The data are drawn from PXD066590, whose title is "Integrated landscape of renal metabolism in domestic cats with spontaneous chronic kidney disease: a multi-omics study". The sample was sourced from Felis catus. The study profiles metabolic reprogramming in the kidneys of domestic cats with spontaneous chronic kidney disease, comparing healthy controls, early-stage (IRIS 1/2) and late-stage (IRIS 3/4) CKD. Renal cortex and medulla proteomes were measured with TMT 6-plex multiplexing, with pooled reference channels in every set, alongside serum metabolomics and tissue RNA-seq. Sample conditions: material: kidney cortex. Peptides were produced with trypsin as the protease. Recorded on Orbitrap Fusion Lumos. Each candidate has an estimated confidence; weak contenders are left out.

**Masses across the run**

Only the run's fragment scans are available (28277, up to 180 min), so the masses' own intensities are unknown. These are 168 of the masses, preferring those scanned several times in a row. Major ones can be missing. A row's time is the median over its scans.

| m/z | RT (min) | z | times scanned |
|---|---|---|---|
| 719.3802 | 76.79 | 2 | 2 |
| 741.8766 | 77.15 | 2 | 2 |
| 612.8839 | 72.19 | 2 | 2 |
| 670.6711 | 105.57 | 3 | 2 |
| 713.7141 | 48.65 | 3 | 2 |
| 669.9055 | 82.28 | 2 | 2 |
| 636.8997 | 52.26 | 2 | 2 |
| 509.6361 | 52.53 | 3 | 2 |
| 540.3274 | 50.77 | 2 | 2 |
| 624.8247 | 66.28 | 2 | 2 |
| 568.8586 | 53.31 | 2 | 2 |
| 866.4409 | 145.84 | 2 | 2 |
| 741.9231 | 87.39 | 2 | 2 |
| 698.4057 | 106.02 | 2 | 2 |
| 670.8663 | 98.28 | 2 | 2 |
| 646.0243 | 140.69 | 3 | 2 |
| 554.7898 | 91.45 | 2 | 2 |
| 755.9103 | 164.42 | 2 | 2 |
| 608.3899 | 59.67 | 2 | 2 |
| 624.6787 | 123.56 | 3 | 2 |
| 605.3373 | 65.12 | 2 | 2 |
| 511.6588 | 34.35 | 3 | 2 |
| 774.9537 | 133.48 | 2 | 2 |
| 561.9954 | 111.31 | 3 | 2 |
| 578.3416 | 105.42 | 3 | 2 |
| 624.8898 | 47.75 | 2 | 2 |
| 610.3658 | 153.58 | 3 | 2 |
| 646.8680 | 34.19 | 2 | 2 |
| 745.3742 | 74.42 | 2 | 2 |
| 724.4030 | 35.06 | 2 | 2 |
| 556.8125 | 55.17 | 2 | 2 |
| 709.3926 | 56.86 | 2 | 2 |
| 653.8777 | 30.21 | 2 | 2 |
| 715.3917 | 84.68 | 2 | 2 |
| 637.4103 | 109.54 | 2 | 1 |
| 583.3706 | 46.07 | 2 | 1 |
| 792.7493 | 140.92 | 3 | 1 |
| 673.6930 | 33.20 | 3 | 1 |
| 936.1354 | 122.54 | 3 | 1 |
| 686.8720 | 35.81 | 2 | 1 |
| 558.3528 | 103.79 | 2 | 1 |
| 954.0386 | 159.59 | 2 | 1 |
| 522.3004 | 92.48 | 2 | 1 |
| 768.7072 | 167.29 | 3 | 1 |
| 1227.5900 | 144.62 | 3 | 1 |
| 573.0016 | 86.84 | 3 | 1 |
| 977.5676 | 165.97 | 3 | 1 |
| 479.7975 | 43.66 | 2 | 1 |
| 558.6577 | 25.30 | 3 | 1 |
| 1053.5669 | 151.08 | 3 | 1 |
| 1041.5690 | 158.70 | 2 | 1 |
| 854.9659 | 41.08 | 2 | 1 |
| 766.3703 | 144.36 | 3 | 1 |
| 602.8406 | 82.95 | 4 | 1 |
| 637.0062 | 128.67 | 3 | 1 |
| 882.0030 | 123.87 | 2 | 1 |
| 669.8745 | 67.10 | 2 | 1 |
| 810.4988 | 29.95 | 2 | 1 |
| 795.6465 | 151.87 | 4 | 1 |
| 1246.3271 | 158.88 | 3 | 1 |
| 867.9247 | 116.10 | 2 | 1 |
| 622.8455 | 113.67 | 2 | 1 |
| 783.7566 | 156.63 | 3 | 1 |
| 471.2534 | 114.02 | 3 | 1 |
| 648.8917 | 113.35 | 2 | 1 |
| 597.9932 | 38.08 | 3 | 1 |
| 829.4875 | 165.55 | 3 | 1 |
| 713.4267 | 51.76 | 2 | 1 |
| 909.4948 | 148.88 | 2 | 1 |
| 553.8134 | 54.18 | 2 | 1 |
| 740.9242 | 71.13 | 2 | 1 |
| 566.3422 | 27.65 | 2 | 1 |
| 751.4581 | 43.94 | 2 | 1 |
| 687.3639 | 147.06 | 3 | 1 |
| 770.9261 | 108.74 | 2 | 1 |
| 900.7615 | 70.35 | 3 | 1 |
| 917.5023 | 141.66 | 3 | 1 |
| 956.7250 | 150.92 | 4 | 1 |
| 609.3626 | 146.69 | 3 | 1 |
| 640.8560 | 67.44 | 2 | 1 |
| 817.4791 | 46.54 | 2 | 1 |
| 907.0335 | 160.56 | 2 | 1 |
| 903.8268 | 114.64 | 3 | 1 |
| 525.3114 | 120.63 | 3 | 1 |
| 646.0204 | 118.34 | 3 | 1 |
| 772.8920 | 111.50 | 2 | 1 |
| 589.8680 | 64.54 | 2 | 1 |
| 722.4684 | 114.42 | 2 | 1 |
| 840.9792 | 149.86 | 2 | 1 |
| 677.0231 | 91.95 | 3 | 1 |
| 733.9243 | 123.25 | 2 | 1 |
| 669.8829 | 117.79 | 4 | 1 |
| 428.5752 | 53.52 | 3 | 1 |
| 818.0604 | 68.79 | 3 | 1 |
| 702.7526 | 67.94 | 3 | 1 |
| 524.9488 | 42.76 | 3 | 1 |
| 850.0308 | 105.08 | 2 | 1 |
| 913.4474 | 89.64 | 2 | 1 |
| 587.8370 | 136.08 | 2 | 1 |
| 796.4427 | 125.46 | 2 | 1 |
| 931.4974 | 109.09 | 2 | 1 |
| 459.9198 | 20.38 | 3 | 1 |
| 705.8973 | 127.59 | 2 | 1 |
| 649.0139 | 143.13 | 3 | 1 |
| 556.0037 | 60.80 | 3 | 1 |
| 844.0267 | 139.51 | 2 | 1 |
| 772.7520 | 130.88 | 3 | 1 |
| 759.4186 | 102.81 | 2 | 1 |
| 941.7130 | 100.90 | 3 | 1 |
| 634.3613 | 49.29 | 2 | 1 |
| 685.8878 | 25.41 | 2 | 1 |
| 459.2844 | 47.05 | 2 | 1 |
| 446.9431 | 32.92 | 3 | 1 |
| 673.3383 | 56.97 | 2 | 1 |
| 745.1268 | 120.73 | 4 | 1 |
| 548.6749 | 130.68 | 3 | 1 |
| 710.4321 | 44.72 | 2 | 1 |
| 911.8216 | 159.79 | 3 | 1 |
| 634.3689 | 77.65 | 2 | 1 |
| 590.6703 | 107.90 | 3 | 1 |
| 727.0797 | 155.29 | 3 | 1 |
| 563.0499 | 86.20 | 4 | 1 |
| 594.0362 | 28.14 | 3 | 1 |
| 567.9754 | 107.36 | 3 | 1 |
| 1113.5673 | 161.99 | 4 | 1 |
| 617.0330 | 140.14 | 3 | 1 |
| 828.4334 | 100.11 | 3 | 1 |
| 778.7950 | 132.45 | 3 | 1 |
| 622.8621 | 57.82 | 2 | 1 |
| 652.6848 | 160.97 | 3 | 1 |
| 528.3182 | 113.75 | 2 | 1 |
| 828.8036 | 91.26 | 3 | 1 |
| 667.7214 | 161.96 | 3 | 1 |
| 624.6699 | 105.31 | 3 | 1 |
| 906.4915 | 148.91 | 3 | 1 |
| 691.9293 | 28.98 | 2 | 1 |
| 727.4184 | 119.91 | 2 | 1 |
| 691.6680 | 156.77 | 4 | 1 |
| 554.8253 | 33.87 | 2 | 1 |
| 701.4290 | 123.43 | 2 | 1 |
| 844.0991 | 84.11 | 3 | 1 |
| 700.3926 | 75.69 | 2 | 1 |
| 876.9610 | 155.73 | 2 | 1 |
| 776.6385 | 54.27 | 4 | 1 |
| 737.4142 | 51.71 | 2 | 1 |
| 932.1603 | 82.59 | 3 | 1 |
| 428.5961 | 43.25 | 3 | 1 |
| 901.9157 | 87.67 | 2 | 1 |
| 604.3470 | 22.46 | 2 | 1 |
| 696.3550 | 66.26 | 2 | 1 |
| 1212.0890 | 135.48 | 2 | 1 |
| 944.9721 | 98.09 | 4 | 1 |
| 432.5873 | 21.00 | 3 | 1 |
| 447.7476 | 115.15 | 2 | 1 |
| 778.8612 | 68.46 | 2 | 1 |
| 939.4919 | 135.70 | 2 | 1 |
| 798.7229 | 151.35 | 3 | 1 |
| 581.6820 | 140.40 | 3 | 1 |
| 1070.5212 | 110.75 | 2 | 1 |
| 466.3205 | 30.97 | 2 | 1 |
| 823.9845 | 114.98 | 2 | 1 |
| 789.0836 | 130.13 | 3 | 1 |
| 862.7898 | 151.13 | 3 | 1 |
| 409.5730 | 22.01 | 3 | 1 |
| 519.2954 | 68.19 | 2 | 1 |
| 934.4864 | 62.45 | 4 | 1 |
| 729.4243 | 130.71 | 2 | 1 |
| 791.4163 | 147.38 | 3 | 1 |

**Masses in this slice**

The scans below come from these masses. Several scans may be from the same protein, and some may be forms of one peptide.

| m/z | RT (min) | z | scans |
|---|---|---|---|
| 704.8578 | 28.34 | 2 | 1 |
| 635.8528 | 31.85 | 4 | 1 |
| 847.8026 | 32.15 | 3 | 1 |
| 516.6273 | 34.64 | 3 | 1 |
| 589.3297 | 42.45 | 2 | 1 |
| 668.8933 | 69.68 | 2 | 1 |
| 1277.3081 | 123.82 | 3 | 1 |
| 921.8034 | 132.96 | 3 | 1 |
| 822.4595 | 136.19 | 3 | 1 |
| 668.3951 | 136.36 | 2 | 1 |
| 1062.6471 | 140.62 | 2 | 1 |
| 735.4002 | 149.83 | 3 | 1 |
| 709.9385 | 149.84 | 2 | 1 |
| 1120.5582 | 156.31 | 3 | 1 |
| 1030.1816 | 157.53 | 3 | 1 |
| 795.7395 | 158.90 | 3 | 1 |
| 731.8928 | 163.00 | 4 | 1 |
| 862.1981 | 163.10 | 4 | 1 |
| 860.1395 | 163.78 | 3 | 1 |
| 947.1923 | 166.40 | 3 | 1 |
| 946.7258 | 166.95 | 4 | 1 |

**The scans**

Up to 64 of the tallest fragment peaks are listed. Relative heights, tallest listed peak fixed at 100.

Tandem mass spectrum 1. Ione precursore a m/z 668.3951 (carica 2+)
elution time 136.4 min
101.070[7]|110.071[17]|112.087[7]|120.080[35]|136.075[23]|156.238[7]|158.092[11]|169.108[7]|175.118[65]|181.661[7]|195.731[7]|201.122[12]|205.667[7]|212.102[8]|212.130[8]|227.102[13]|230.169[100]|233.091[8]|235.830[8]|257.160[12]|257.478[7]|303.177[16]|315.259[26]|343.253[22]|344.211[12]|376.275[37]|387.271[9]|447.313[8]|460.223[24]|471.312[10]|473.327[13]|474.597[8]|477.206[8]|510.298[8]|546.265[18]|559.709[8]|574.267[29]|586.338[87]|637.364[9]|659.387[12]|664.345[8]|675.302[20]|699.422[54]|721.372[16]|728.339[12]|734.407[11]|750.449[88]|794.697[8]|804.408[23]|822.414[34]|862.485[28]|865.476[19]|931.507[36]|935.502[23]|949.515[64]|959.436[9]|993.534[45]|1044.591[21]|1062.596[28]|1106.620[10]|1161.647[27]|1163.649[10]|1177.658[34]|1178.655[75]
Top candidate: [+229.1629]-LQDLYSIVR
Match confidence: very high, 99%
From: Thrombospondin-like N-terminal domain-containing protein (COL18A1, A0ABI7ZPG2)
Matched peaks:
101.070[7] immonium Q|110.071[17] ?|112.087[7] immonium R-NH3|120.080[35] ?|136.075[23] immonium Y|156.238[7] ?|158.092[11] y_1-NH3|169.108[7] ?|175.118[65] y_1|181.661[7] ?|195.731[7] ?|201.122[12] internal SI|205.667[7] ?|212.102[8] ?|212.130[8] ?|227.102[13] ?|230.169[100] whole tag|233.091[8] ?|235.830[8] ?|257.160[12] y_2-NH3|257.478[7] ?|303.177[16] ?|315.259[26] a_1|343.253[22] b_1|344.211[12] ?|376.275[37] ?|387.271[9] y_3|447.313[8] ?|460.223[24] ?|471.312[10] b_2|473.327[13] ?|474.597[8] ?|477.206[8] ?|510.298[8] ?|546.265[18] ?|559.709[8] ?|574.267[29] ?|586.338[87] b_3|637.364[9] y_5|659.387[12] parent-H2O(2+)|664.345[8] ?|675.302[20] ?|699.422[54] b_4|721.372[16] ?|728.339[12] ?|734.407[11] ?|750.449[88] y_6|794.697[8] ?|804.408[23] ?|822.414[34] ?|862.485[28] b_5|865.476[19] y_7|931.507[36] b_6-H2O|935.502[23] ?|949.515[64] b_6|959.436[9] ?|993.534[45] y_8|1044.591[21] b_7-H2O|1062.596[28] b_7|1106.620[10] ?|1161.647[27] ?|1163.649[10] ?|1177.658[34] ?|1178.655[75] ?

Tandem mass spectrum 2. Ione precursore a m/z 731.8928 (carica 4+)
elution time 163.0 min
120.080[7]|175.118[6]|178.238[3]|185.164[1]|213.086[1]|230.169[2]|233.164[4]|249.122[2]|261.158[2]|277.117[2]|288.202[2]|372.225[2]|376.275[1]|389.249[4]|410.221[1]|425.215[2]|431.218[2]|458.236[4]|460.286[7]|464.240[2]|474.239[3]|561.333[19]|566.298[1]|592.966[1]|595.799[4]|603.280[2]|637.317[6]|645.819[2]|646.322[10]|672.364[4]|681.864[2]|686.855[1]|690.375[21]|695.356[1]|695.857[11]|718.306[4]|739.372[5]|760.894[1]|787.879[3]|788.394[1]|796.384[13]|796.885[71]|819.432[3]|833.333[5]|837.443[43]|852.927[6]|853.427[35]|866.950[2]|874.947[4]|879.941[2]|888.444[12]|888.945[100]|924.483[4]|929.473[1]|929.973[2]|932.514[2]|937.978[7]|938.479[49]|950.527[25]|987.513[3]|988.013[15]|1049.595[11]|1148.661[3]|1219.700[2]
Top candidate: [+229.1629]-EDEDDK[+229.1629]TVSDLAVVLFETATLR
Match confidence: very high, 99%
From: Histidine kinase/HSP90-like ATPase domain-containing protein (HSP90B1, A0ABI7Y6V5)
Matched peaks:
120.080[7] immonium F|175.118[6] y_1|178.238[3] ?|185.164[1] ?|213.086[1] ?|230.169[2] whole tag|233.164[4] internal LF-CO|249.122[2] internal FE-CO|261.158[2] internal LF|277.117[2] internal FE|288.202[2] y_2|372.225[2] y_3-NH3|376.275[1] ?|389.249[4] y_3|410.221[1] y_7-H2O(2+)|425.215[2] ?|431.218[2] ?|458.236[4] ?|460.286[7] y_4|464.240[2] ?|474.239[3] b_2|561.333[19] y_5|566.298[1] ?|592.966[1] ?|595.799[4] b_6(2+)|603.280[2] b_3|637.317[6] b_7-H2O(2+)|645.819[2] ?|646.322[10] b_7(2+)|672.364[4] y_6-H2O|681.864[2] ?|686.855[1] b_8-H2O(2+)|690.375[21] y_6|695.356[1] ?|695.857[11] b_8(2+)|718.306[4] b_4|739.372[5] b_9(2+)|760.894[1] ?|787.879[3] b_10-H2O(2+)|788.394[1] ?|796.384[13] ?|796.885[71] b_10(2+)|819.432[3] y_7-H2O|833.333[5] b_5|837.443[43] y_7|852.927[6] ?|853.427[35] b_11(2+)|866.950[2] ?|874.947[4] ?|879.941[2] b_12-H2O(2+)|888.444[12] ?|888.945[100] b_12(2+)|924.483[4] ?|929.473[1] b_13-H2O(2+)|929.973[2] b_13-NH3(2+)|932.514[2] y_8-H2O|937.978[7] ?|938.479[49] b_13(2+)|950.527[25] y_8|987.513[3] ?|988.013[15] b_14(2+)|1049.595[11] y_9|1148.661[3] y_10|1219.700[2] y_11

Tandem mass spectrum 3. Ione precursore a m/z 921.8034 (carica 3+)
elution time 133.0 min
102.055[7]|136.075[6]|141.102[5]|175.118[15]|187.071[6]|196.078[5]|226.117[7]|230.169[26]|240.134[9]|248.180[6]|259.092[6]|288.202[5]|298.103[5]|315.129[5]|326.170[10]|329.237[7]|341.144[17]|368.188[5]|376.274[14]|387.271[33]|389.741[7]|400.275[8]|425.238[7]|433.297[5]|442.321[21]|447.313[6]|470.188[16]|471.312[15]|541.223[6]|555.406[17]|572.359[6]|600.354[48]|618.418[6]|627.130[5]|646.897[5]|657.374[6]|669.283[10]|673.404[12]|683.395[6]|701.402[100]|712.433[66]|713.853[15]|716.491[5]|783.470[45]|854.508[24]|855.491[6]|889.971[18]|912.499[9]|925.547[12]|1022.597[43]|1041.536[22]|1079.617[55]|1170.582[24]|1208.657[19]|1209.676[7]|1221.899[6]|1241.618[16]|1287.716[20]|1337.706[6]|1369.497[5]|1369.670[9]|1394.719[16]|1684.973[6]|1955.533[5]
Top candidate: [+229.1629]-GLAETPGGEEAQGEEGPAAAPLDVLR
Match confidence: very high, 99%
From: GDP/GTP exchange factor Sec2 N-terminal domain-containing protein (RAB3IL1, A0ABI7ZVQ7)
Matched peaks:
102.055[7] immonium E|136.075[6] ?|141.102[5] ?|175.118[15] y_1|187.071[6] internal GE|196.078[5] ?|226.117[7] internal GPA|230.169[26] whole tag|240.134[9] internal PAA|248.180[6] ?|259.092[6] internal EE|288.202[5] y_2|298.103[5] ?|315.129[5] internal QGE|326.170[10] internal PLD|329.237[7] ?|341.144[17] internal PGGE|368.188[5] ?|376.274[14] ?|387.271[33] y_3|389.741[7] ?|400.275[8] b_2|425.238[7] internal PLDV|433.297[5] ?|442.321[21] ?|447.313[6] ?|470.188[16] internal PGGEE|471.312[15] b_3|541.223[6] internal PGGEEA|555.406[17] ?|572.359[6] a_4|600.354[48] b_4|618.418[6] ?|627.130[5] ?|646.897[5] ?|657.374[6] ?|669.283[10] ?|673.404[12] a_5|683.395[6] b_5-H2O|701.402[100] b_5|712.433[66] y_6|713.853[15] ?|716.491[5] ?|783.470[45] y_7|854.508[24] y_8|855.491[6] ?|889.971[18] ?|912.499[9] b_8|925.547[12] y_9|1022.597[43] y_10|1041.536[22] b_9|1079.617[55] y_11|1170.582[24] b_10|1208.657[19] y_12|1209.676[7] ?|1221.899[6] ?|1241.618[16] b_11|1287.716[20] ?|1337.706[6] y_13|1369.497[5] ?|1369.670[9] b_12|1394.719[16] y_14|1684.973[6] ?|1955.533[5] ?

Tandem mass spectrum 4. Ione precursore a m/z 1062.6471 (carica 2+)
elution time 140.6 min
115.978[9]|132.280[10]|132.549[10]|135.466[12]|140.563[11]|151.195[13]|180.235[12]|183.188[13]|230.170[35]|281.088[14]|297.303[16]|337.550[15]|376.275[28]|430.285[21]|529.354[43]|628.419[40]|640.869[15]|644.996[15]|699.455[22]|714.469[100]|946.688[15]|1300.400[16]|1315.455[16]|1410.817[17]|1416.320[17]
Top candidate: [+229.1629]-VTVVAGPSQDIIPQLK[+229.1629] isolated at M+1
Match confidence: high, 90%
From: Catechol O-methyltransferase (COMT, A0ABI7ZH93)
Matched peaks:
115.978[9] ?|132.280[10] ?|132.549[10] ?|135.466[12] ?|140.563[11] ?|151.195[13] ?|180.235[12] ?|183.188[13] ?|230.170[35] whole tag|281.088[14] ?|297.303[16] ?|337.550[15] ?|376.275[28] y_1|430.285[21] b_2|529.354[43] b_3|628.419[40] b_4|640.869[15] ?|644.996[15] ?|699.455[22] b_5|714.469[100] y_4|946.688[15] ?|1300.400[16] ?|1315.455[16] ?|1410.817[17] ?|1416.320[17] ?

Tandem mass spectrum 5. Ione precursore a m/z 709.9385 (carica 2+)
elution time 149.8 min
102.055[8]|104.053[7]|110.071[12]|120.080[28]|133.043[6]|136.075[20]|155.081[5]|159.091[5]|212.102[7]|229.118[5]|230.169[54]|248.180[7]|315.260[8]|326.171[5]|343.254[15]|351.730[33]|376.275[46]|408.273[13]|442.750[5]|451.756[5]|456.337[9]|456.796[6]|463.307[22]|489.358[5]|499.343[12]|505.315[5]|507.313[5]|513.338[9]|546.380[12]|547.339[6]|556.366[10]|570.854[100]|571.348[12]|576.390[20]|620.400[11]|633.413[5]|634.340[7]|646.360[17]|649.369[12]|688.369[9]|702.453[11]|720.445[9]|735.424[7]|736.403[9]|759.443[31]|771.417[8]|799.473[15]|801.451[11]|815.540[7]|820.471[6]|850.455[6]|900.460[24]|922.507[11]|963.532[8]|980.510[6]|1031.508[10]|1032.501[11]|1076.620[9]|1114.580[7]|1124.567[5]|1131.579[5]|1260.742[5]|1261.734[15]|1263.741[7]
Top candidate: [+229.1629]-ILLDDLMK[+229.1629]
Match confidence: very high, 99%
From: non-specific serine/threonine protein kinase (LRRK2, A0ABI7Z8W9)
Matched peaks:
102.055[8] ?|104.053[7] immonium M|110.071[12] ?|120.080[28] ?|133.043[6] ?|136.075[20] ?|155.081[5] ?|159.091[5] ?|212.102[7] ?|229.118[5] ?|230.169[54] whole tag|248.180[7] ?|315.260[8] a_1|326.171[5] ?|343.254[15] b_1|351.730[33] ?|376.275[46] y_1|408.273[13] ?|442.750[5] ?|451.756[5] ?|456.337[9] b_2|456.796[6] ?|463.307[22] ?|489.358[5] ?|499.343[12] ?|505.315[5] ?|507.313[5] y_2|513.338[9] ?|546.380[12] ?|547.339[6] ?|556.366[10] ?|570.854[100] ?|571.348[12] ?|576.390[20] ?|620.400[11] y_3|633.413[5] ?|634.340[7] ?|646.360[17] ?|649.369[12] ?|688.369[9] ?|702.453[11] ?|720.445[9] ?|735.424[7] y_4|736.403[9] ?|759.443[31] ?|771.417[8] ?|799.473[15] b_5|801.451[11] ?|815.540[7] ?|820.471[6] ?|850.455[6] y_5|900.460[24] ?|922.507[11] ?|963.532[8] y_6|980.510[6] ?|1031.508[10] ?|1032.501[11] ?|1076.620[9] y_7|1114.580[7] ?|1124.567[5] ?|1131.579[5] ?|1260.742[5] ?|1261.734[15] ?|1263.741[7] ?

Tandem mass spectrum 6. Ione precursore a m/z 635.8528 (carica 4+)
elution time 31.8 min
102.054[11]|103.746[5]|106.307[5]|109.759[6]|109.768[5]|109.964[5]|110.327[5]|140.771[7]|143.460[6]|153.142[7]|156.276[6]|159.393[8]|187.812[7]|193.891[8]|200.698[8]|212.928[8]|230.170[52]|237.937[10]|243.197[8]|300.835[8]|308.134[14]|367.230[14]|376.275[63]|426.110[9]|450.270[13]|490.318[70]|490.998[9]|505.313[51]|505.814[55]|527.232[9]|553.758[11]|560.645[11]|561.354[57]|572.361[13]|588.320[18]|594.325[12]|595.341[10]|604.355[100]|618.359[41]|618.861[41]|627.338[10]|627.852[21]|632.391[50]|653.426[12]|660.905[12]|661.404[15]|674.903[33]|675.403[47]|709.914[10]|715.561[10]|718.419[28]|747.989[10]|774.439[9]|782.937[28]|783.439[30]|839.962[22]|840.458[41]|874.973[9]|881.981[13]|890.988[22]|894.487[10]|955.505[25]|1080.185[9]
Top candidate: [+229.1629]-HEVGK[+229.1629]PEISENTEAANK[+229.1629]
Match confidence: very high, 99%
From: LIM zinc-binding domain-containing protein (LIMA1, A0ABI8ABU0)
Matched peaks:
102.054[11] immonium E|103.746[5] ?|106.307[5] ?|109.759[6] ?|109.768[5] ?|109.964[5] ?|110.327[5] ?|140.771[7] ?|143.460[6] ?|153.142[7] ?|156.276[6] ?|159.393[8] ?|187.812[7] ?|193.891[8] ?|200.698[8] ?|212.928[8] ?|230.170[52] whole tag|237.937[10] ?|243.197[8] ?|300.835[8] ?|308.134[14] ?|367.230[14] b_1|376.275[63] y_1|426.110[9] ?|450.270[13] b_8(3+)|490.318[70] y_2|490.998[9] ?|505.313[51] b_5(2+)|505.814[55] b_5(2+) iso1|527.232[9] ?|553.758[11] ?|560.645[11] ?|561.354[57] y_3|572.361[13] ?|588.320[18] ?|594.325[12] ?|595.341[10] b_3|604.355[100] ?|618.359[41] b_7(2+)|618.861[41] b_7(2+) iso1|627.338[10] ?|627.852[21] ?|632.391[50] y_4|653.426[12] ?|660.905[12] ?|661.404[15] ?|674.903[33] b_8(2+)|675.403[47] b_8(2+) iso1|709.914[10] ?|715.561[10] ?|718.419[28] b_9(2+)|747.989[10] ?|774.439[9] ?|782.937[28] b_10(2+)|783.439[30] b_10(2+) iso1|839.962[22] b_11(2+)|840.458[41] b_11(2+) iso1|874.973[9] ?|881.981[13] b_12-NH3(2+)|890.988[22] ?|894.487[10] ?|955.505[25] ?|1080.185[9] ?

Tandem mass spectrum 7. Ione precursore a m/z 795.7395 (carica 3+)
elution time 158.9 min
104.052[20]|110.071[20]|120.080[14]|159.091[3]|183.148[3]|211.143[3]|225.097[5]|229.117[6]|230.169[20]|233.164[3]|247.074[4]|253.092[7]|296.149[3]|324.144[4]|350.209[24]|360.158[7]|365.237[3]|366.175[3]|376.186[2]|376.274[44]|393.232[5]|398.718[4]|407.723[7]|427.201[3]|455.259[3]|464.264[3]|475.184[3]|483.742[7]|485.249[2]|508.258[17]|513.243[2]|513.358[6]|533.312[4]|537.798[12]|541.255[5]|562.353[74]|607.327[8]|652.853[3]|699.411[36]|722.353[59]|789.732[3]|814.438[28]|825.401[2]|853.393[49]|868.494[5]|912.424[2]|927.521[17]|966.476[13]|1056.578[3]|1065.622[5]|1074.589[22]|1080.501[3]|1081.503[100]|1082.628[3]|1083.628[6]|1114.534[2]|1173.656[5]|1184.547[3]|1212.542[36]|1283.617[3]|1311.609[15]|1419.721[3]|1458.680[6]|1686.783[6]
Top candidate: [+229.1629]-YDVDMLDMVFLDHWK[+229.1629]
Match confidence: very high, 99%
From: Catechol O-methyltransferase (COMT, A0ABI7ZH93)
Matched peaks:
104.052[20] immonium M|110.071[20] immonium H|120.080[14] immonium F|159.091[3] immonium W|183.148[3] ?|211.143[3] ?|225.097[5] internal DH-CO|229.117[6] internal LD|230.169[20] whole tag|233.164[3] ?|247.074[4] internal DM|253.092[7] internal DH|296.149[3] internal HW-CO|324.144[4] internal HW|350.209[24] y_3(2+)|360.158[7] internal DML|365.237[3] a_1|366.175[3] internal LDH|376.186[2] internal FLD|376.274[44] y_1|393.232[5] b_1|398.718[4] y_4-H2O(2+)|407.723[7] y_4(2+)|427.201[3] ?|455.259[3] y_5-H2O(2+)|464.264[3] y_5(2+)|475.184[3] internal DMLD|483.742[7] ?|485.249[2] ?|508.258[17] b_2|513.243[2] internal FLDH|513.358[6] ?|533.312[4] ?|537.798[12] y_6(2+)|541.255[5] ?|562.353[74] y_2|607.327[8] b_3|652.853[3] y_8(2+)|699.411[36] y_3|722.353[59] b_4|789.732[3] parent-H2O(3+)|814.438[28] y_4|825.401[2] a_5|853.393[49] b_5|868.494[5] ?|912.424[2] b_13(2+)|927.521[17] y_5|966.476[13] b_6|1056.578[3] y_6-H2O|1065.622[5] ?|1074.589[22] y_6|1080.501[3] ?|1081.503[100] b_7|1082.628[3] ?|1083.628[6] ?|1114.534[2] ?|1173.656[5] y_7|1184.547[3] a_8|1212.542[36] b_8|1283.617[3] a_9|1311.609[15] b_9|1419.721[3] y_9|1458.680[6] b_10|1686.783[6] b_12

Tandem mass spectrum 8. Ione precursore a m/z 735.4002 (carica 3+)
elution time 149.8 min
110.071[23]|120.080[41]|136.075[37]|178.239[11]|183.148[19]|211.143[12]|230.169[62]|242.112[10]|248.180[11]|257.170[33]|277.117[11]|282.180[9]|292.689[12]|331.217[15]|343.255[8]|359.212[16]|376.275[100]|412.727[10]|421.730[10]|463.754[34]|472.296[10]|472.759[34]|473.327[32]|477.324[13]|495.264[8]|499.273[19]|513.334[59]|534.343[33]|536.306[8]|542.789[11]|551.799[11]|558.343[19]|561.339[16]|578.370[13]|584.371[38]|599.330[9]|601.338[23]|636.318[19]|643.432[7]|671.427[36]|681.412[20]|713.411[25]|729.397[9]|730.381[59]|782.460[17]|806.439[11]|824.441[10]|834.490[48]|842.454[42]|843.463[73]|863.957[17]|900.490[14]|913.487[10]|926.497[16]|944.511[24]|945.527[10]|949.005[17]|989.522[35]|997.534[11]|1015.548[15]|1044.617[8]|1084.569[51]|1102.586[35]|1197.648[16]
Top candidate: [+229.1629]-ELEELTASLFEEAHK[+229.1629]
Match confidence: very high, 99%
From: GDP/GTP exchange factor Sec2 N-terminal domain-containing protein (RAB3IL1, A0ABI7ZVQ7)
Matched peaks:
110.071[23] immonium H|120.080[41] immonium F|136.075[37] ?|178.239[11] ?|183.148[19] ?|211.143[12] ?|230.169[62] whole tag|242.112[10] ?|248.180[11] ?|257.170[33] y_2(2+)|277.117[11] internal FE|282.180[9] ?|292.689[12] y_3(2+)|331.217[15] a_1|343.255[8] ?|359.212[16] b_1|376.275[100] y_1|412.727[10] y_5-H2O(2+)|421.730[10] y_5(2+)|463.754[34] ?|472.296[10] b_2|472.759[34] ?|473.327[32] ?|477.324[13] ?|495.264[8] y_6(2+)|499.273[19] ?|513.334[59] y_2|534.343[33] ?|536.306[8] ?|542.789[11] ?|551.799[11] ?|558.343[19] ?|561.339[16] ?|578.370[13] ?|584.371[38] y_3|599.330[9] ?|601.338[23] b_3|636.318[19] ?|643.432[7] ?|671.427[36] ?|681.412[20] ?|713.411[25] y_4|729.397[9] parent-H2O(3+)|730.381[59] b_4|782.460[17] ?|806.439[11] ?|824.441[10] y_5-H2O|834.490[48] ?|842.454[42] y_5|843.463[73] b_5|863.957[17] ?|900.490[14] ?|913.487[10] ?|926.497[16] b_6-H2O|944.511[24] b_6|945.527[10] ?|949.005[17] ?|989.522[35] y_6|997.534[11] b_7-H2O|1015.548[15] b_7|1044.617[8] ?|1084.569[51] b_8-H2O|1102.586[35] b_8|1197.648[16] b_9-H2O

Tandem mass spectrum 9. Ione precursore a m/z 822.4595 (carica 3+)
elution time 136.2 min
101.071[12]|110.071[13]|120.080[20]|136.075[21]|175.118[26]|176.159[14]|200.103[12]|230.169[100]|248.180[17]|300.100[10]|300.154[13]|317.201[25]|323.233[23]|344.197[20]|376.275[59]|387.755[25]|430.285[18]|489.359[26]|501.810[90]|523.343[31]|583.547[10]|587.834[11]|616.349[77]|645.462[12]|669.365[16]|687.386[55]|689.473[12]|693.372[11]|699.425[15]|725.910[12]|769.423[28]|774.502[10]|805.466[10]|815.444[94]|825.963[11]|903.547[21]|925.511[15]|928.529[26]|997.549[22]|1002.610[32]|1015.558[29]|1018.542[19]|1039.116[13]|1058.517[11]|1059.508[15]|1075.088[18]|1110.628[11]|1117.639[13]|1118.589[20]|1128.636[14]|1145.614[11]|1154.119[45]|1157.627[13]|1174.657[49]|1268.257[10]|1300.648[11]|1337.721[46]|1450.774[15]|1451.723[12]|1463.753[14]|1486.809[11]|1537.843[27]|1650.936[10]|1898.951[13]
Top candidate: [+229.1629]-SLGEAQLSLYGDVEELK[+229.1629]R
Match confidence: very high, 99%
From: Cytoskeleton associated protein 4 (CKAP4, A0ABI7ZVG0)
Matched peaks:
101.071[12] immonium Q|110.071[13] ?|120.080[20] ?|136.075[21] immonium Y|175.118[26] y_1|176.159[14] ?|200.103[12] internal AQ|230.169[100] whole tag|248.180[17] ?|300.100[10] ?|300.154[13] internal LGE|317.201[25] b_1|323.233[23] y_3(2+)|344.197[20] ?|376.275[59] ?|387.755[25] y_4(2+)|430.285[18] b_2|489.359[26] ?|501.810[90] y_6(2+)|523.343[31] ?|583.547[10] ?|587.834[11] y_8(2+)|616.349[77] b_4|645.462[12] y_3|669.365[16] y_9(2+)|687.386[55] b_5|689.473[12] ?|693.372[11] ?|699.425[15] ?|725.910[12] y_10(2+)|769.423[28] y_11(2+)|774.502[10] y_4|805.466[10] ?|815.444[94] b_6|825.963[11] y_12(2+)|903.547[21] y_5|925.511[15] y_14(2+)|928.529[26] b_7|997.549[22] b_8-H2O|1002.610[32] y_6|1015.558[29] b_8|1018.542[19] y_16(2+)|1039.116[13] ?|1058.517[11] ?|1059.508[15] ?|1075.088[18] y_17(2+)|1110.628[11] b_9-H2O|1117.639[13] y_7|1118.589[20] ?|1128.636[14] b_9|1145.614[11] ?|1154.119[45] ?|1157.627[13] y_8-NH3|1174.657[49] y_8|1268.257[10] ?|1300.648[11] ?|1337.721[46] y_9|1450.774[15] ?|1451.723[12] ?|1463.753[14] b_12|1486.809[11] ?|1537.843[27] y_11|1650.936[10] y_12|1898.951[13] ?

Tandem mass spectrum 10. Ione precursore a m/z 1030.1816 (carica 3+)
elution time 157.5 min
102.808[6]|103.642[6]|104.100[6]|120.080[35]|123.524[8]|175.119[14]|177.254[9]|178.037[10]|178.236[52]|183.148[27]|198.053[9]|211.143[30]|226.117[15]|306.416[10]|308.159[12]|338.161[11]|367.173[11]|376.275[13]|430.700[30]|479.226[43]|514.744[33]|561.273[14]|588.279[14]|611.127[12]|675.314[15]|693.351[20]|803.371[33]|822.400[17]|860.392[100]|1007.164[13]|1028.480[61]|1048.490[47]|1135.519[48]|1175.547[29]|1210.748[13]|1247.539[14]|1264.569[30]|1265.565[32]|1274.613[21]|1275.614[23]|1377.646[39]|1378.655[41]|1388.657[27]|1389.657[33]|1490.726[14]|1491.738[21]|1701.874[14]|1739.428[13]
Top candidate: [+229.1629]-DSENQGPAFVNPLILESPEEEELFR
Match confidence: very high, 99%
From: HotDog ACOT-type domain-containing protein (ACOT9, A0ABI7VY20)
Matched peaks:
102.808[6] ?|103.642[6] ?|104.100[6] ?|120.080[35] immonium F|123.524[8] ?|175.119[14] y_1|177.254[9] ?|178.037[10] ?|178.236[52] ?|183.148[27] internal PL-CO|198.053[9] ?|211.143[30] internal PL|226.117[15] internal GPA|306.416[10] ?|308.159[12] ?|338.161[11] ?|367.173[11] ?|376.275[13] ?|430.700[30] ?|479.226[43] ?|514.744[33] ?|561.273[14] b_3|588.279[14] ?|611.127[12] ?|675.314[15] b_4|693.351[20] y_5|803.371[33] b_5|822.400[17] y_6|860.392[100] b_6|1007.164[13] ?|1028.480[61] b_8|1048.490[47] y_8|1135.519[48] y_9|1175.547[29] b_9|1210.748[13] ?|1247.539[14] y_10-NH3|1264.569[30] y_10|1265.565[32] y_10 iso1|1274.613[21] b_10|1275.614[23] b_10 iso1|1377.646[39] y_11|1378.655[41] y_11 iso1|1388.657[27] b_11|1389.657[33] b_11 iso1|1490.726[14] y_12|1491.738[21] y_12 iso1|1701.874[14] ?|1739.428[13] ?

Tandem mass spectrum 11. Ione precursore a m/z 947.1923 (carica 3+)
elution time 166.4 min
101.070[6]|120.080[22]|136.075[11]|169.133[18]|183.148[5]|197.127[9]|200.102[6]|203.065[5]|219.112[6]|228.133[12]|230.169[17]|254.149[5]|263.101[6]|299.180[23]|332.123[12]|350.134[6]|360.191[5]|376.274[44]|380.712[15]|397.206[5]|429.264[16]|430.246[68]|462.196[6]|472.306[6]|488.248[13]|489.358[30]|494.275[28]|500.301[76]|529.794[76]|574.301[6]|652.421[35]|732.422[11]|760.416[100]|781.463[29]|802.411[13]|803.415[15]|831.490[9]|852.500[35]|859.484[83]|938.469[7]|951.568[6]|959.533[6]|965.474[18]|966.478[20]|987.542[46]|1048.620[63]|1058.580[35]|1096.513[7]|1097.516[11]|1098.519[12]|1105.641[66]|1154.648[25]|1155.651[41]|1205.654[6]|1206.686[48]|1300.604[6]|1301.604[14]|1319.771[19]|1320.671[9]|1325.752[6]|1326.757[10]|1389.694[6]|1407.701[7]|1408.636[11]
Top candidate: [+229.1629]-AGAAPYVQAFDSLLTGPVAEYLK[+229.1629]
Match confidence: very high, 99%
From: Adenylyl cyclase-associated protein (CAP1, A0ABI8AJ08)
Matched peaks:
101.070[6] immonium Q|120.080[22] immonium F|136.075[11] immonium Y|169.133[18] internal PV-CO|183.148[5] ?|197.127[9] internal PV|200.102[6] internal QA|203.065[5] internal DS|219.112[6] internal AF|228.133[12] internal VQ|230.169[17] whole tag|254.149[5] internal GPV|263.101[6] internal FD|299.180[23] ?|332.123[12] internal FDS-H2O|350.134[6] internal FDS|360.191[5] internal PYV|376.274[44] y_1|380.712[15] ?|397.206[5] internal PVAE|429.264[16] b_3|430.246[68] ?|462.196[6] internal QAFD|472.306[6] a_4|488.248[13] internal PYVQ|489.358[30] y_2|494.275[28] ?|500.301[76] b_4|529.794[76] ?|574.301[6] ?|652.421[35] y_3|732.422[11] a_6|760.416[100] b_6|781.463[29] y_4|802.411[13] ?|803.415[15] ?|831.490[9] a_7|852.500[35] y_5|859.484[83] b_7|938.469[7] ?|951.568[6] y_6|959.533[6] ?|965.474[18] ?|966.478[20] ?|987.542[46] b_8|1048.620[63] y_7|1058.580[35] b_9|1096.513[7] ?|1097.516[11] ?|1098.519[12] ?|1105.641[66] y_8|1154.648[25] ?|1155.651[41] ?|1205.654[6] b_10|1206.686[48] y_9|1300.604[6] ?|1301.604[14] ?|1319.771[19] y_10|1320.671[9] b_11|1325.752[6] ?|1326.757[10] ?|1389.694[6] b_12-H2O|1407.701[7] b_12|1408.636[11] ?

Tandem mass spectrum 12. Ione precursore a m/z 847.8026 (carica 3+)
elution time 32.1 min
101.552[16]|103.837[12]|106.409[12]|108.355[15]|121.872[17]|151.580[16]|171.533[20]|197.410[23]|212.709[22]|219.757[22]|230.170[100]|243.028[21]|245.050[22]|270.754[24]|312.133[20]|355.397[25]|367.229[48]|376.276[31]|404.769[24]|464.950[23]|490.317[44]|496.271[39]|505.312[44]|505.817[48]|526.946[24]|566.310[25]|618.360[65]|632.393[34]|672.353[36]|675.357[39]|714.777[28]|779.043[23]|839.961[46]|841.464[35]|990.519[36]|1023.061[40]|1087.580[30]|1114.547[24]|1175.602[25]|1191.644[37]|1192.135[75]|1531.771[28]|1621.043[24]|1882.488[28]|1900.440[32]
Top candidate: [+229.1629]-HEVGK[+229.1629]PEISENTEAANK[+229.1629] isolated at M+1
Match confidence: very high, 99%
From: LIM zinc-binding domain-containing protein (LIMA1, A0ABI8ABU0)
Matched peaks:
101.552[16] ?|103.837[12] ?|106.409[12] ?|108.355[15] ?|121.872[17] ?|151.580[16] ?|171.533[20] ?|197.410[23] ?|212.709[22] ?|219.757[22] ?|230.170[100] whole tag|243.028[21] ?|245.050[22] ?|270.754[24] ?|312.133[20] ?|355.397[25] ?|367.229[48] b_1|376.276[31] y_1|404.769[24] ?|464.950[23] ?|490.317[44] y_2|496.271[39] b_2|505.312[44] b_5(2+)|505.817[48] b_5(2+) iso1|526.946[24] ?|566.310[25] ?|618.360[65] b_7(2+)|632.393[34] y_4|672.353[36] ?|675.357[39] ?|714.777[28] ?|779.043[23] ?|839.961[46] b_11(2+)|841.464[35] parent-H2O(3+)|990.519[36] b_14(2+)|1023.061[40] y_15(2+)|1087.580[30] y_16(2+)|1114.547[24] ?|1175.602[25] ?|1191.644[37] ?|1192.135[75] ?|1531.771[28] y_12|1621.043[24] ?|1882.488[28] ?|1900.440[32] ?

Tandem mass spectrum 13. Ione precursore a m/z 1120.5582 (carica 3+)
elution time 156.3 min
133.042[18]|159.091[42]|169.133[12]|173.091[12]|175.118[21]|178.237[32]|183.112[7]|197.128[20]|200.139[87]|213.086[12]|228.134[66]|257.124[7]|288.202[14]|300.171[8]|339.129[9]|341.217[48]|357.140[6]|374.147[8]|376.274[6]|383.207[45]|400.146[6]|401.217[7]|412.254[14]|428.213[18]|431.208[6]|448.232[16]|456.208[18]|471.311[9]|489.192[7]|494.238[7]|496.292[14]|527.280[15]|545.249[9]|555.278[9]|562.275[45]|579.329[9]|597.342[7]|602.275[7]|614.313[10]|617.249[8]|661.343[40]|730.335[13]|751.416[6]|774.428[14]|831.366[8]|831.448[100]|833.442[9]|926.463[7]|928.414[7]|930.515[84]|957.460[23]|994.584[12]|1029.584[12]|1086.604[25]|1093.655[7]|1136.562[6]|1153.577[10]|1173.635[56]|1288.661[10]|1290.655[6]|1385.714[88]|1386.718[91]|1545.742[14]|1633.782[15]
Top candidate: no reliable match

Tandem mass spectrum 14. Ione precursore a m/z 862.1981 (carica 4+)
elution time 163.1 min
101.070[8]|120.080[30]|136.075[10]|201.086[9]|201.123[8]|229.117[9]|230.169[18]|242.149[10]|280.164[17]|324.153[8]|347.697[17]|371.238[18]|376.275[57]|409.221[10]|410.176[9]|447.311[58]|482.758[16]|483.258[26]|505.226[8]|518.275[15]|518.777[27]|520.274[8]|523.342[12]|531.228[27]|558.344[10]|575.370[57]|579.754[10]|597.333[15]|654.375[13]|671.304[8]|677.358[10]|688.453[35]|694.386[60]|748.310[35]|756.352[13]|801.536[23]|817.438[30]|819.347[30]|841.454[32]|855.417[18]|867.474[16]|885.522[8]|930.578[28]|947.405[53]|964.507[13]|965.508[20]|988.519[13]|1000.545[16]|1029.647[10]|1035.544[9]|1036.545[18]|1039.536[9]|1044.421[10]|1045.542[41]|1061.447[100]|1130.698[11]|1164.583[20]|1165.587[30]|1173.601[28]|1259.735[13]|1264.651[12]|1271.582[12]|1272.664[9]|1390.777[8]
Top candidate: [+229.1629]-C[+57.0215]DQDAQNPLSAGLQGASLMETVELLQAK[+229.1629]
Match confidence: very high, 99%
From: Dynactin subunit 2 (DCTN2, A0ABI7YXV2)
Matched peaks:
101.070[8] immonium Q|120.080[30] ?|136.075[10] ?|201.086[9] ?|201.123[8] internal LS|229.117[9] internal VE|230.169[18] whole tag|242.149[10] internal LQ|280.164[17] ?|324.153[8] ?|347.697[17] ?|371.238[18] ?|376.275[57] y_1|409.221[10] ?|410.176[9] ?|447.311[58] y_2|482.758[16] ?|483.258[26] ?|505.226[8] b_2|518.275[15] ?|518.777[27] ?|520.274[8] ?|523.342[12] ?|531.228[27] ?|558.344[10] y_3-NH3|575.370[57] y_3|579.754[10] ?|597.333[15] ?|654.375[13] ?|671.304[8] ?|677.358[10] ?|688.453[35] y_4|694.386[60] ?|748.310[35] b_4|756.352[13] ?|801.536[23] y_5|817.438[30] ?|819.347[30] b_5|841.454[32] ?|855.417[18] ?|867.474[16] ?|885.522[8] ?|930.578[28] y_6|947.405[53] b_6|964.507[13] ?|965.508[20] ?|988.519[13] ?|1000.545[16] y_17-NH3(2+)|1029.647[10] y_7|1035.544[9] ?|1036.545[18] ?|1039.536[9] ?|1044.421[10] b_7-NH3|1045.542[41] ?|1061.447[100] b_7|1130.698[11] y_8|1164.583[20] ?|1165.587[30] ?|1173.601[28] ?|1259.735[13] y_9|1264.651[12] ?|1271.582[12] b_9|1272.664[9] ?|1390.777[8] y_10

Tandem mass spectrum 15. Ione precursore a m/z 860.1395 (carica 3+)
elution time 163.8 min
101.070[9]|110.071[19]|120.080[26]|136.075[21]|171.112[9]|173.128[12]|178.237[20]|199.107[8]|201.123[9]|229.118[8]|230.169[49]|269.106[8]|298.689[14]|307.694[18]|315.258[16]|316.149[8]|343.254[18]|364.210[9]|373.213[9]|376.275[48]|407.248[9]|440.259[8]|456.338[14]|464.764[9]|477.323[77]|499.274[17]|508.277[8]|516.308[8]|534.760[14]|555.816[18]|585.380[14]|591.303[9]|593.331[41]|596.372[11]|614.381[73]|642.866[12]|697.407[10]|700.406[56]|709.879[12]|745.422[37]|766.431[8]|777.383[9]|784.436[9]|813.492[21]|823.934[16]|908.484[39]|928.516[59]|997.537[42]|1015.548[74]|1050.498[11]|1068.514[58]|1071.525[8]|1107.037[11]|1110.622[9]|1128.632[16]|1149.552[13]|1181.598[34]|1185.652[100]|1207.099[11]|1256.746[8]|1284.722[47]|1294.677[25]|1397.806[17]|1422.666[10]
Top candidate: [+229.1629]-ILEDLDSLGVLIC[+57.0215]YMHTK[+229.1629]
Match confidence: very high, 99%
From: HotDog ACOT-type domain-containing protein (ACOT9, A0ABI7VY20)
Matched peaks:
101.070[9] ?|110.071[19] immonium H|120.080[26] ?|136.075[21] immonium Y|171.112[9] internal LG|173.128[12] internal SL-CO|178.237[20] ?|199.107[8] ?|201.123[9] internal SL|229.118[8] internal DL|230.169[49] whole tag|269.106[8] internal MH|298.689[14] y_3-H2O(2+)|307.694[18] y_3(2+)|315.258[16] a_1|316.149[8] internal LDS|343.254[18] b_1|364.210[9] y_4-H2O(2+)|373.213[9] y_4(2+)|376.275[48] y_1|407.248[9] ?|440.259[8] ?|456.338[14] b_2|464.764[9] ?|477.323[77] y_2|499.274[17] ?|508.277[8] ?|516.308[8] ?|534.760[14] y_6(2+)|555.816[18] ?|585.380[14] b_3|591.303[9] y_7(2+)|593.331[41] ?|596.372[11] y_3-H2O|614.381[73] y_3|642.866[12] ?|697.407[10] ?|700.406[56] b_4|709.879[12] ?|745.422[37] y_4|766.431[8] ?|777.383[9] ?|784.436[9] ?|813.492[21] b_5|823.934[16] ?|908.484[39] y_5|928.516[59] b_6|997.537[42] ?|1015.548[74] b_7|1050.498[11] y_6-H2O|1068.514[58] y_6|1071.525[8] ?|1107.037[11] ?|1110.622[9] b_8-H2O|1128.632[16] b_8|1149.552[13] ?|1181.598[34] y_7|1185.652[100] b_9|1207.099[11] ?|1256.746[8] ?|1284.722[47] b_10|1294.677[25] y_8|1397.806[17] b_11|1422.666[10] ?

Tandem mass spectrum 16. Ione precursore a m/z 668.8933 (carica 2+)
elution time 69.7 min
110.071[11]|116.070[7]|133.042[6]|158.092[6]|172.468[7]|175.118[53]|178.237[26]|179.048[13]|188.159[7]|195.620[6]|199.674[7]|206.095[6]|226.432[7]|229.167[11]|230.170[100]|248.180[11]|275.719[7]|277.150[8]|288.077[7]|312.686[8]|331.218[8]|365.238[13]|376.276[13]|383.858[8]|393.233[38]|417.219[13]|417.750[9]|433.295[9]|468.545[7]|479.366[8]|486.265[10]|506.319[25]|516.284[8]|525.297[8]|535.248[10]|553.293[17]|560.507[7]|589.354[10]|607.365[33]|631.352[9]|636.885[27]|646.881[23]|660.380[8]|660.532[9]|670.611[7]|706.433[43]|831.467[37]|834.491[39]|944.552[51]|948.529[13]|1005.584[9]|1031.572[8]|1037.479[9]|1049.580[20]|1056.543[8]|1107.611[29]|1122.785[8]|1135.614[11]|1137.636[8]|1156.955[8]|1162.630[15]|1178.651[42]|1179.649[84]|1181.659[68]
Top candidate: [+229.1629]-YLTVQNTIR
Match confidence: very high, 99%
From: HotDog ACOT-type domain-containing protein (ACOT9, A0ABI7VY20)
Matched peaks:
110.071[11] ?|116.070[7] ?|133.042[6] ?|158.092[6] y_1-NH3|172.468[7] ?|175.118[53] y_1|178.237[26] ?|179.048[13] ?|188.159[7] ?|195.620[6] ?|199.674[7] ?|206.095[6] ?|226.432[7] ?|229.167[11] ?|230.170[100] whole tag|248.180[11] ?|275.719[7] ?|277.150[8] ?|288.077[7] ?|312.686[8] ?|331.218[8] ?|365.238[13] a_1|376.276[13] ?|383.858[8] ?|393.233[38] b_1|417.219[13] ?|417.750[9] ?|433.295[9] ?|468.545[7] ?|479.366[8] ?|486.265[10] y_4-NH3|506.319[25] b_2|516.284[8] ?|525.297[8] ?|535.248[10] ?|553.293[17] ?|560.507[7] ?|589.354[10] b_3-H2O|607.365[33] b_3|631.352[9] y_5|636.885[27] ?|646.881[23] ?|660.380[8] parent-NH3(2+)|660.532[9] ?|670.611[7] ?|706.433[43] b_4|831.467[37] y_7|834.491[39] b_5|944.552[51] y_8|948.529[13] b_6|1005.584[9] ?|1031.572[8] b_7-H2O|1037.479[9] ?|1049.580[20] b_7|1056.543[8] ?|1107.611[29] ?|1122.785[8] ?|1135.614[11] ?|1137.636[8] ?|1156.955[8] ?|1162.630[15] ?|1178.651[42] ?|1179.649[84] ?|1181.659[68] ?

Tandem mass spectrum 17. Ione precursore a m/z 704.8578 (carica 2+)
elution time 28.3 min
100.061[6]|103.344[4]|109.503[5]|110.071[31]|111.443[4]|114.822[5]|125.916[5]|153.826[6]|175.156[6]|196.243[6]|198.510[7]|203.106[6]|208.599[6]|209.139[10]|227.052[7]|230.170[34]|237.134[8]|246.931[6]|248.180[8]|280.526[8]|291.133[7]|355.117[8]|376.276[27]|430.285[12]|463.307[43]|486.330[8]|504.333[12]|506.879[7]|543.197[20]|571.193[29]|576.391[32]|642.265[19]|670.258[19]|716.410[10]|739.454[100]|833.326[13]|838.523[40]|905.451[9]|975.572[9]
Top candidate: TDGC[+57.0215]HVYLSK[+229.1629]
Match confidence: very high, 99%
From: Adenylyl cyclase-associated protein (CAP1, A0ABI8AJ08)
Matched peaks:
100.061[6] ?|103.344[4] ?|109.503[5] ?|110.071[31] immonium H|111.443[4] ?|114.822[5] ?|125.916[5] ?|153.826[6] ?|175.156[6] ?|196.243[6] ?|198.510[7] ?|203.106[6] ?|208.599[6] ?|209.139[10] internal HV-CO|227.052[7] ?|230.170[34] whole tag|237.134[8] internal HV|246.931[6] ?|248.180[8] ?|280.526[8] ?|291.133[7] ?|355.117[8] internal GC[+57.0215]H|376.276[27] y_1|430.285[12] ?|463.307[43] y_2|486.330[8] ?|504.333[12] ?|506.879[7] ?|543.197[20] a_5|571.193[29] b_5|576.391[32] y_3|642.265[19] a_6|670.258[19] b_6|716.410[10] ?|739.454[100] y_4|833.326[13] b_7|838.523[40] y_5|905.451[9] ?|975.572[9] y_6

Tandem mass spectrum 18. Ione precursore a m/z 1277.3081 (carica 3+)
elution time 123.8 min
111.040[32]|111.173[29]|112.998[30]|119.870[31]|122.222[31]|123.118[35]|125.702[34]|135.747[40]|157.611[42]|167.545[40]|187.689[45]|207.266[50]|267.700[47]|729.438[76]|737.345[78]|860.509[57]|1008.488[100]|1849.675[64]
Top candidate: [+229.1629]-ELSGLPSGPSAGSGPPPPPPGPPPPPVPTSSGSDESASR
Match confidence: low, 60%
From: Adenylyl cyclase-associated protein (CAP1, A0ABI8AJ08), if the peptide is right
Matched peaks:
111.040[32] ?|111.173[29] ?|112.998[30] ?|119.870[31] ?|122.222[31] ?|123.118[35] ?|125.702[34] ?|135.747[40] ?|157.611[42] ?|167.545[40] ?|187.689[45] ?|207.266[50] ?|267.700[47] ?|729.438[76] b_5|737.345[78] y_15(2+)|860.509[57] ?|1008.488[100] y_21(2+)|1849.675[64] ?

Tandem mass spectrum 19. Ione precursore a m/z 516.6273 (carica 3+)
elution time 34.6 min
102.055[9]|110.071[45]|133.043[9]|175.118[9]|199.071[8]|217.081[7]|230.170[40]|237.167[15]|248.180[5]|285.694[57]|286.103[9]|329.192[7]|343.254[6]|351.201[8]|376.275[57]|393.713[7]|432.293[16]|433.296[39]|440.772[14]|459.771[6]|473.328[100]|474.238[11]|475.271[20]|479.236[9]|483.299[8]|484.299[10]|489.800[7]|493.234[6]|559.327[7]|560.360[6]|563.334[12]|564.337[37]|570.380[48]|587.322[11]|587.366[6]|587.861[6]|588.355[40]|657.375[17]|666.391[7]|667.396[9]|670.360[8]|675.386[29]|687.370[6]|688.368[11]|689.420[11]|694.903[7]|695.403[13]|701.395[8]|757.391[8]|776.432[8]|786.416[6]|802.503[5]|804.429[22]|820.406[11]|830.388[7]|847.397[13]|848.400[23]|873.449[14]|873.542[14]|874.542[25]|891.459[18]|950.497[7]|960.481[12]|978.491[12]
Top candidate: [+229.1629]-ASSLSESSPPK[+229.1629]
Match confidence: very high, 99%
From: LIM zinc-binding domain-containing protein (LIMA1, A0ABI8ABU0)
Matched peaks:
102.055[9] immonium E|110.071[45] ?|133.043[9] ?|175.118[9] ?|199.071[8] internal SE-H2O|217.081[7] internal SE|230.170[40] whole tag|237.167[15] y_2(2+)|248.180[5] ?|285.694[57] y_3(2+)|286.103[9] ?|329.192[7] ?|343.254[6] ?|351.201[8] ?|376.275[57] y_1|393.713[7] ?|432.293[16] ?|433.296[39] ?|440.772[14] ?|459.771[6] ?|473.328[100] y_2|474.238[11] ?|475.271[20] b_3|479.236[9] ?|483.299[8] ?|484.299[10] ?|489.800[7] ?|493.234[6] ?|559.327[7] ?|560.360[6] a_4|563.334[12] ?|564.337[37] ?|570.380[48] y_3|587.322[11] ?|587.366[6] ?|587.861[6] ?|588.355[40] b_4|657.375[17] b_5-H2O|666.391[7] ?|667.396[9] ?|670.360[8] ?|675.386[29] b_5|687.370[6] ?|688.368[11] ?|689.420[11] ?|694.903[7] ?|695.403[13] ?|701.395[8] ?|757.391[8] ?|776.432[8] a_6|786.416[6] b_6-H2O|802.503[5] ?|804.429[22] b_6|820.406[11] ?|830.388[7] ?|847.397[13] ?|848.400[23] ?|873.449[14] b_7-H2O|873.542[14] ?|874.542[25] ?|891.459[18] b_7|950.497[7] a_8|960.481[12] b_8-H2O|978.491[12] b_8
Probable co-eluting peptide: [+229.1629]-DEITC[+57.0215]HMGK[+229.1629] (3+, m/z 516.93): 433.30: y_2, 474.24: b_2, 564.34: y_3, 587.32: b_3, 688.37: b_4, 701.40: y_4, 848.40: b_5

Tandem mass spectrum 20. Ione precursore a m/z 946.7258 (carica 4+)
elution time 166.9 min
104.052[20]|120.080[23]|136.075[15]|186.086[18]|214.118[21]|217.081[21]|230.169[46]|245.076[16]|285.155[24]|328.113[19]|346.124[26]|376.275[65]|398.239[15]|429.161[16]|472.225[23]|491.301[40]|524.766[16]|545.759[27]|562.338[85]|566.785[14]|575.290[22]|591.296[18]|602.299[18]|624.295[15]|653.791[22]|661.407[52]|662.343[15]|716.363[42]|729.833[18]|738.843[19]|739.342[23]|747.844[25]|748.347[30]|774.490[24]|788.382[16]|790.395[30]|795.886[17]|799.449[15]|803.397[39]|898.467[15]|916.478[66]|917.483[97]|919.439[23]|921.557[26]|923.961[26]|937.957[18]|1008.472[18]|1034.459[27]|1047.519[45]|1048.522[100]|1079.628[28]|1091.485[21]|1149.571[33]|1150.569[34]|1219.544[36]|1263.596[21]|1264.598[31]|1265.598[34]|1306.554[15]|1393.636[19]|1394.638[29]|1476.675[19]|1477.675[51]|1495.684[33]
Top candidate: [+229.1629]-MTEAQEDGQSTSELIGQFGVGFYSAFLVADK[+229.1629]
Match confidence: very high, 99%
From: Histidine kinase/HSP90-like ATPase domain-containing protein (HSP90B1, A0ABI7Y6V5)
Matched peaks:
104.052[20] immonium M|120.080[23] immonium F|136.075[15] immonium Y|186.086[18] ?|214.118[21] internal GVG|217.081[21] ?|230.169[46] whole tag|245.076[16] ?|285.155[24] ?|328.113[19] ?|346.124[26] ?|376.275[65] y_1|398.239[15] ?|429.161[16] ?|472.225[23] ?|491.301[40] y_2|524.766[16] ?|545.759[27] ?|562.338[85] y_3|566.785[14] ?|575.290[22] ?|591.296[18] b_3|602.299[18] ?|624.295[15] ?|653.791[22] ?|661.407[52] y_4|662.343[15] ?|716.363[42] ?|729.833[18] ?|738.843[19] ?|739.342[23] ?|747.844[25] ?|748.347[30] ?|774.490[24] y_5|788.382[16] ?|790.395[30] b_5|795.886[17] ?|799.449[15] ?|803.397[39] ?|898.467[15] ?|916.478[66] ?|917.483[97] ?|919.439[23] b_6|921.557[26] y_6|923.961[26] ?|937.957[18] ?|1008.472[18] ?|1034.459[27] b_7|1047.519[45] ?|1048.522[100] ?|1079.628[28] y_8|1091.485[21] b_8|1149.571[33] ?|1150.569[34] ?|1219.544[36] b_9|1263.596[21] ?|1264.598[31] ?|1265.598[34] ?|1306.554[15] ?|1393.636[19] ?|1394.638[29] ?|1476.675[19] ?|1477.675[51] ?|1495.684[33] ?

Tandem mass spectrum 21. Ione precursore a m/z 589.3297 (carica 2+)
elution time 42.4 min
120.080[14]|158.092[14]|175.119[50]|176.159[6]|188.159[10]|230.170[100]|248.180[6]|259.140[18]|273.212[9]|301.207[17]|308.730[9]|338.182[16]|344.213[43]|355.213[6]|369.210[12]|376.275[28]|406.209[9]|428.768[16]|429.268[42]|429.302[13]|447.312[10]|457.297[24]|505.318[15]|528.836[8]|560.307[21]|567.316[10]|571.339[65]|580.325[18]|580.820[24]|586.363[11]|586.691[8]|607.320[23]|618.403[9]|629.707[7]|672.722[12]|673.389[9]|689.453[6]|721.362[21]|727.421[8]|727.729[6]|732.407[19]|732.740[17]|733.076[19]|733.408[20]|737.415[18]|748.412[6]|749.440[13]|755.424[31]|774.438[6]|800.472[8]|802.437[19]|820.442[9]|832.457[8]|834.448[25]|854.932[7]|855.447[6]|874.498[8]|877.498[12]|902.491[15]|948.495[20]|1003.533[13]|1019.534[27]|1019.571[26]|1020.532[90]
Top candidate: [+229.1629]-NINPSFTR
Match confidence: very high, 99%
From: NADH-ubiquinone oxidoreductase chain 4 (MT-ND4, P48916)
Matched peaks:
120.080[14] immonium F|158.092[14] y_1-NH3|175.119[50] y_1|176.159[6] ?|188.159[10] ?|230.170[100] whole tag|248.180[6] ?|259.140[18] y_2-NH3|273.212[9] ?|301.207[17] ?|308.730[9] ?|338.182[16] ?|344.213[43] b_1|355.213[6] ?|369.210[12] ?|376.275[28] ?|406.209[9] y_3-NH3|428.768[16] ?|429.268[42] ?|429.302[13] a_2|447.312[10] ?|457.297[24] b_2|505.318[15] ?|528.836[8] ?|560.307[21] ?|567.316[10] ?|571.339[65] b_3|580.325[18] parent-H2O(2+)|580.820[24] parent-NH3(2+)|586.363[11] ?|586.691[8] ?|607.320[23] y_5|618.403[9] ?|629.707[7] ?|672.722[12] ?|673.389[9] ?|689.453[6] ?|721.362[21] y_6|727.421[8] ?|727.729[6] ?|732.407[19] ?|732.740[17] ?|733.076[19] ?|733.408[20] ?|737.415[18] b_5-H2O|748.412[6] ?|749.440[13] ?|755.424[31] b_5|774.438[6] ?|800.472[8] ?|802.437[19] ?|820.442[9] ?|832.457[8] ?|834.448[25] y_7|854.932[7] ?|855.447[6] ?|874.498[8] a_6|877.498[12] ?|902.491[15] b_6|948.495[20] ?|1003.533[13] b_7|1019.534[27] ?|1019.571[26] ?|1020.532[90] ?

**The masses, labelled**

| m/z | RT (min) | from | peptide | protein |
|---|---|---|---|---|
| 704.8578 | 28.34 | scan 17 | TDGC[+57.0215]HVYLSK[+229.1629] | CAP1 |
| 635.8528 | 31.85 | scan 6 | [+229.1629]-HEVGK[+229.1629]PEISENTEAANK[+229.1629] | LIMA1 |
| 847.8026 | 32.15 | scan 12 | [+229.1629]-HEVGK[+229.1629]PEISENTEAANK[+229.1629] isolated at M+1 | LIMA1 |
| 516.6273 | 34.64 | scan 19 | [+229.1629]-ASSLSESSPPK[+229.1629] | LIMA1 |
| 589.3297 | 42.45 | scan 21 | [+229.1629]-NINPSFTR | MT-ND4 |
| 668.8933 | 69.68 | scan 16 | [+229.1629]-YLTVQNTIR | ACOT9 |
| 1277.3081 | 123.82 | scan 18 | [+229.1629]-ELSGLPSGPSAGSGPPPPPPGPPPPPVPTSSGSDESASR (uncertain) | CAP1, if the peptide is right |
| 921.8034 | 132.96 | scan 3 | [+229.1629]-GLAETPGGEEAQGEEGPAAAPLDVLR | RAB3IL1 |
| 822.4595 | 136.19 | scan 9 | [+229.1629]-SLGEAQLSLYGDVEELK[+229.1629]R | CKAP4 |
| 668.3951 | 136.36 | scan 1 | [+229.1629]-LQDLYSIVR | COL18A1 |
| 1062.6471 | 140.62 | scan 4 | [+229.1629]-VTVVAGPSQDIIPQLK[+229.1629] isolated at M+1 | COMT |
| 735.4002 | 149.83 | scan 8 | [+229.1629]-ELEELTASLFEEAHK[+229.1629] | RAB3IL1 |
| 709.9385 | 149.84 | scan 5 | [+229.1629]-ILLDDLMK[+229.1629] | LRRK2 |
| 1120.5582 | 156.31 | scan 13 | no label | - |
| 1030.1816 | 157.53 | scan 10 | [+229.1629]-DSENQGPAFVNPLILESPEEEELFR | ACOT9 |
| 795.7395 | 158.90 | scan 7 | [+229.1629]-YDVDMLDMVFLDHWK[+229.1629] | COMT |
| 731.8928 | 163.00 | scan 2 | [+229.1629]-EDEDDK[+229.1629]TVSDLAVVLFETATLR | HSP90B1 |
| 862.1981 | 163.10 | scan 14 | [+229.1629]-C[+57.0215]DQDAQNPLSAGLQGASLMETVELLQAK[+229.1629] | DCTN2 |
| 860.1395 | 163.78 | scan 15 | [+229.1629]-ILEDLDSLGVLIC[+57.0215]YMHTK[+229.1629] | ACOT9 |
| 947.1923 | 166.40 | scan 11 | [+229.1629]-AGAAPYVQAFDSLLTGPVAEYLK[+229.1629] | CAP1 |
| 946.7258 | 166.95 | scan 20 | [+229.1629]-MTEAQEDGQSTSELIGQFGVGFYSAFLVADK[+229.1629] | HSP90B1 |

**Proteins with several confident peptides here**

- Scans 2 and 20: 2 peptides of Histidine kinase/HSP90-like ATPase domain-containing protein (HSP90B1, A0ABI7Y6V5). These scans cover residues 94-124 and 619-640 of its 720 residues.
- Scans 3 and 8: 2 peptides of GDP/GTP exchange factor Sec2 N-terminal domain-containing protein (RAB3IL1, A0ABI7ZVQ7). These scans cover residues 86-111 and 158-172 of its 481 residues.
- Scans 4 and 7: 2 peptides of Catechol O-methyltransferase (COMT, A0ABI7ZH93). These scans cover residues 159-174 and 177-191 of its 268 residues.
- Scans 6, 12 and 19: 2 peptides of LIM zinc-binding domain-containing protein (LIMA1, A0ABI8ABU0). These scans cover residues 190-206 and 387-397 of its 780 residues.
- Scans 10, 15 and 16: 3 peptides of HotDog ACOT-type domain-containing protein (ACOT9, A0ABI7VY20). These scans cover residues 114-122, 126-143 and 217-241 of its 449 residues.
- Scans 11 and 17: 2 peptides of Adenylyl cyclase-associated protein (CAP1, A0ABI8AJ08). These scans cover residues 42-64 and 417-426 of its 479 residues. Scan 18 may belong here too.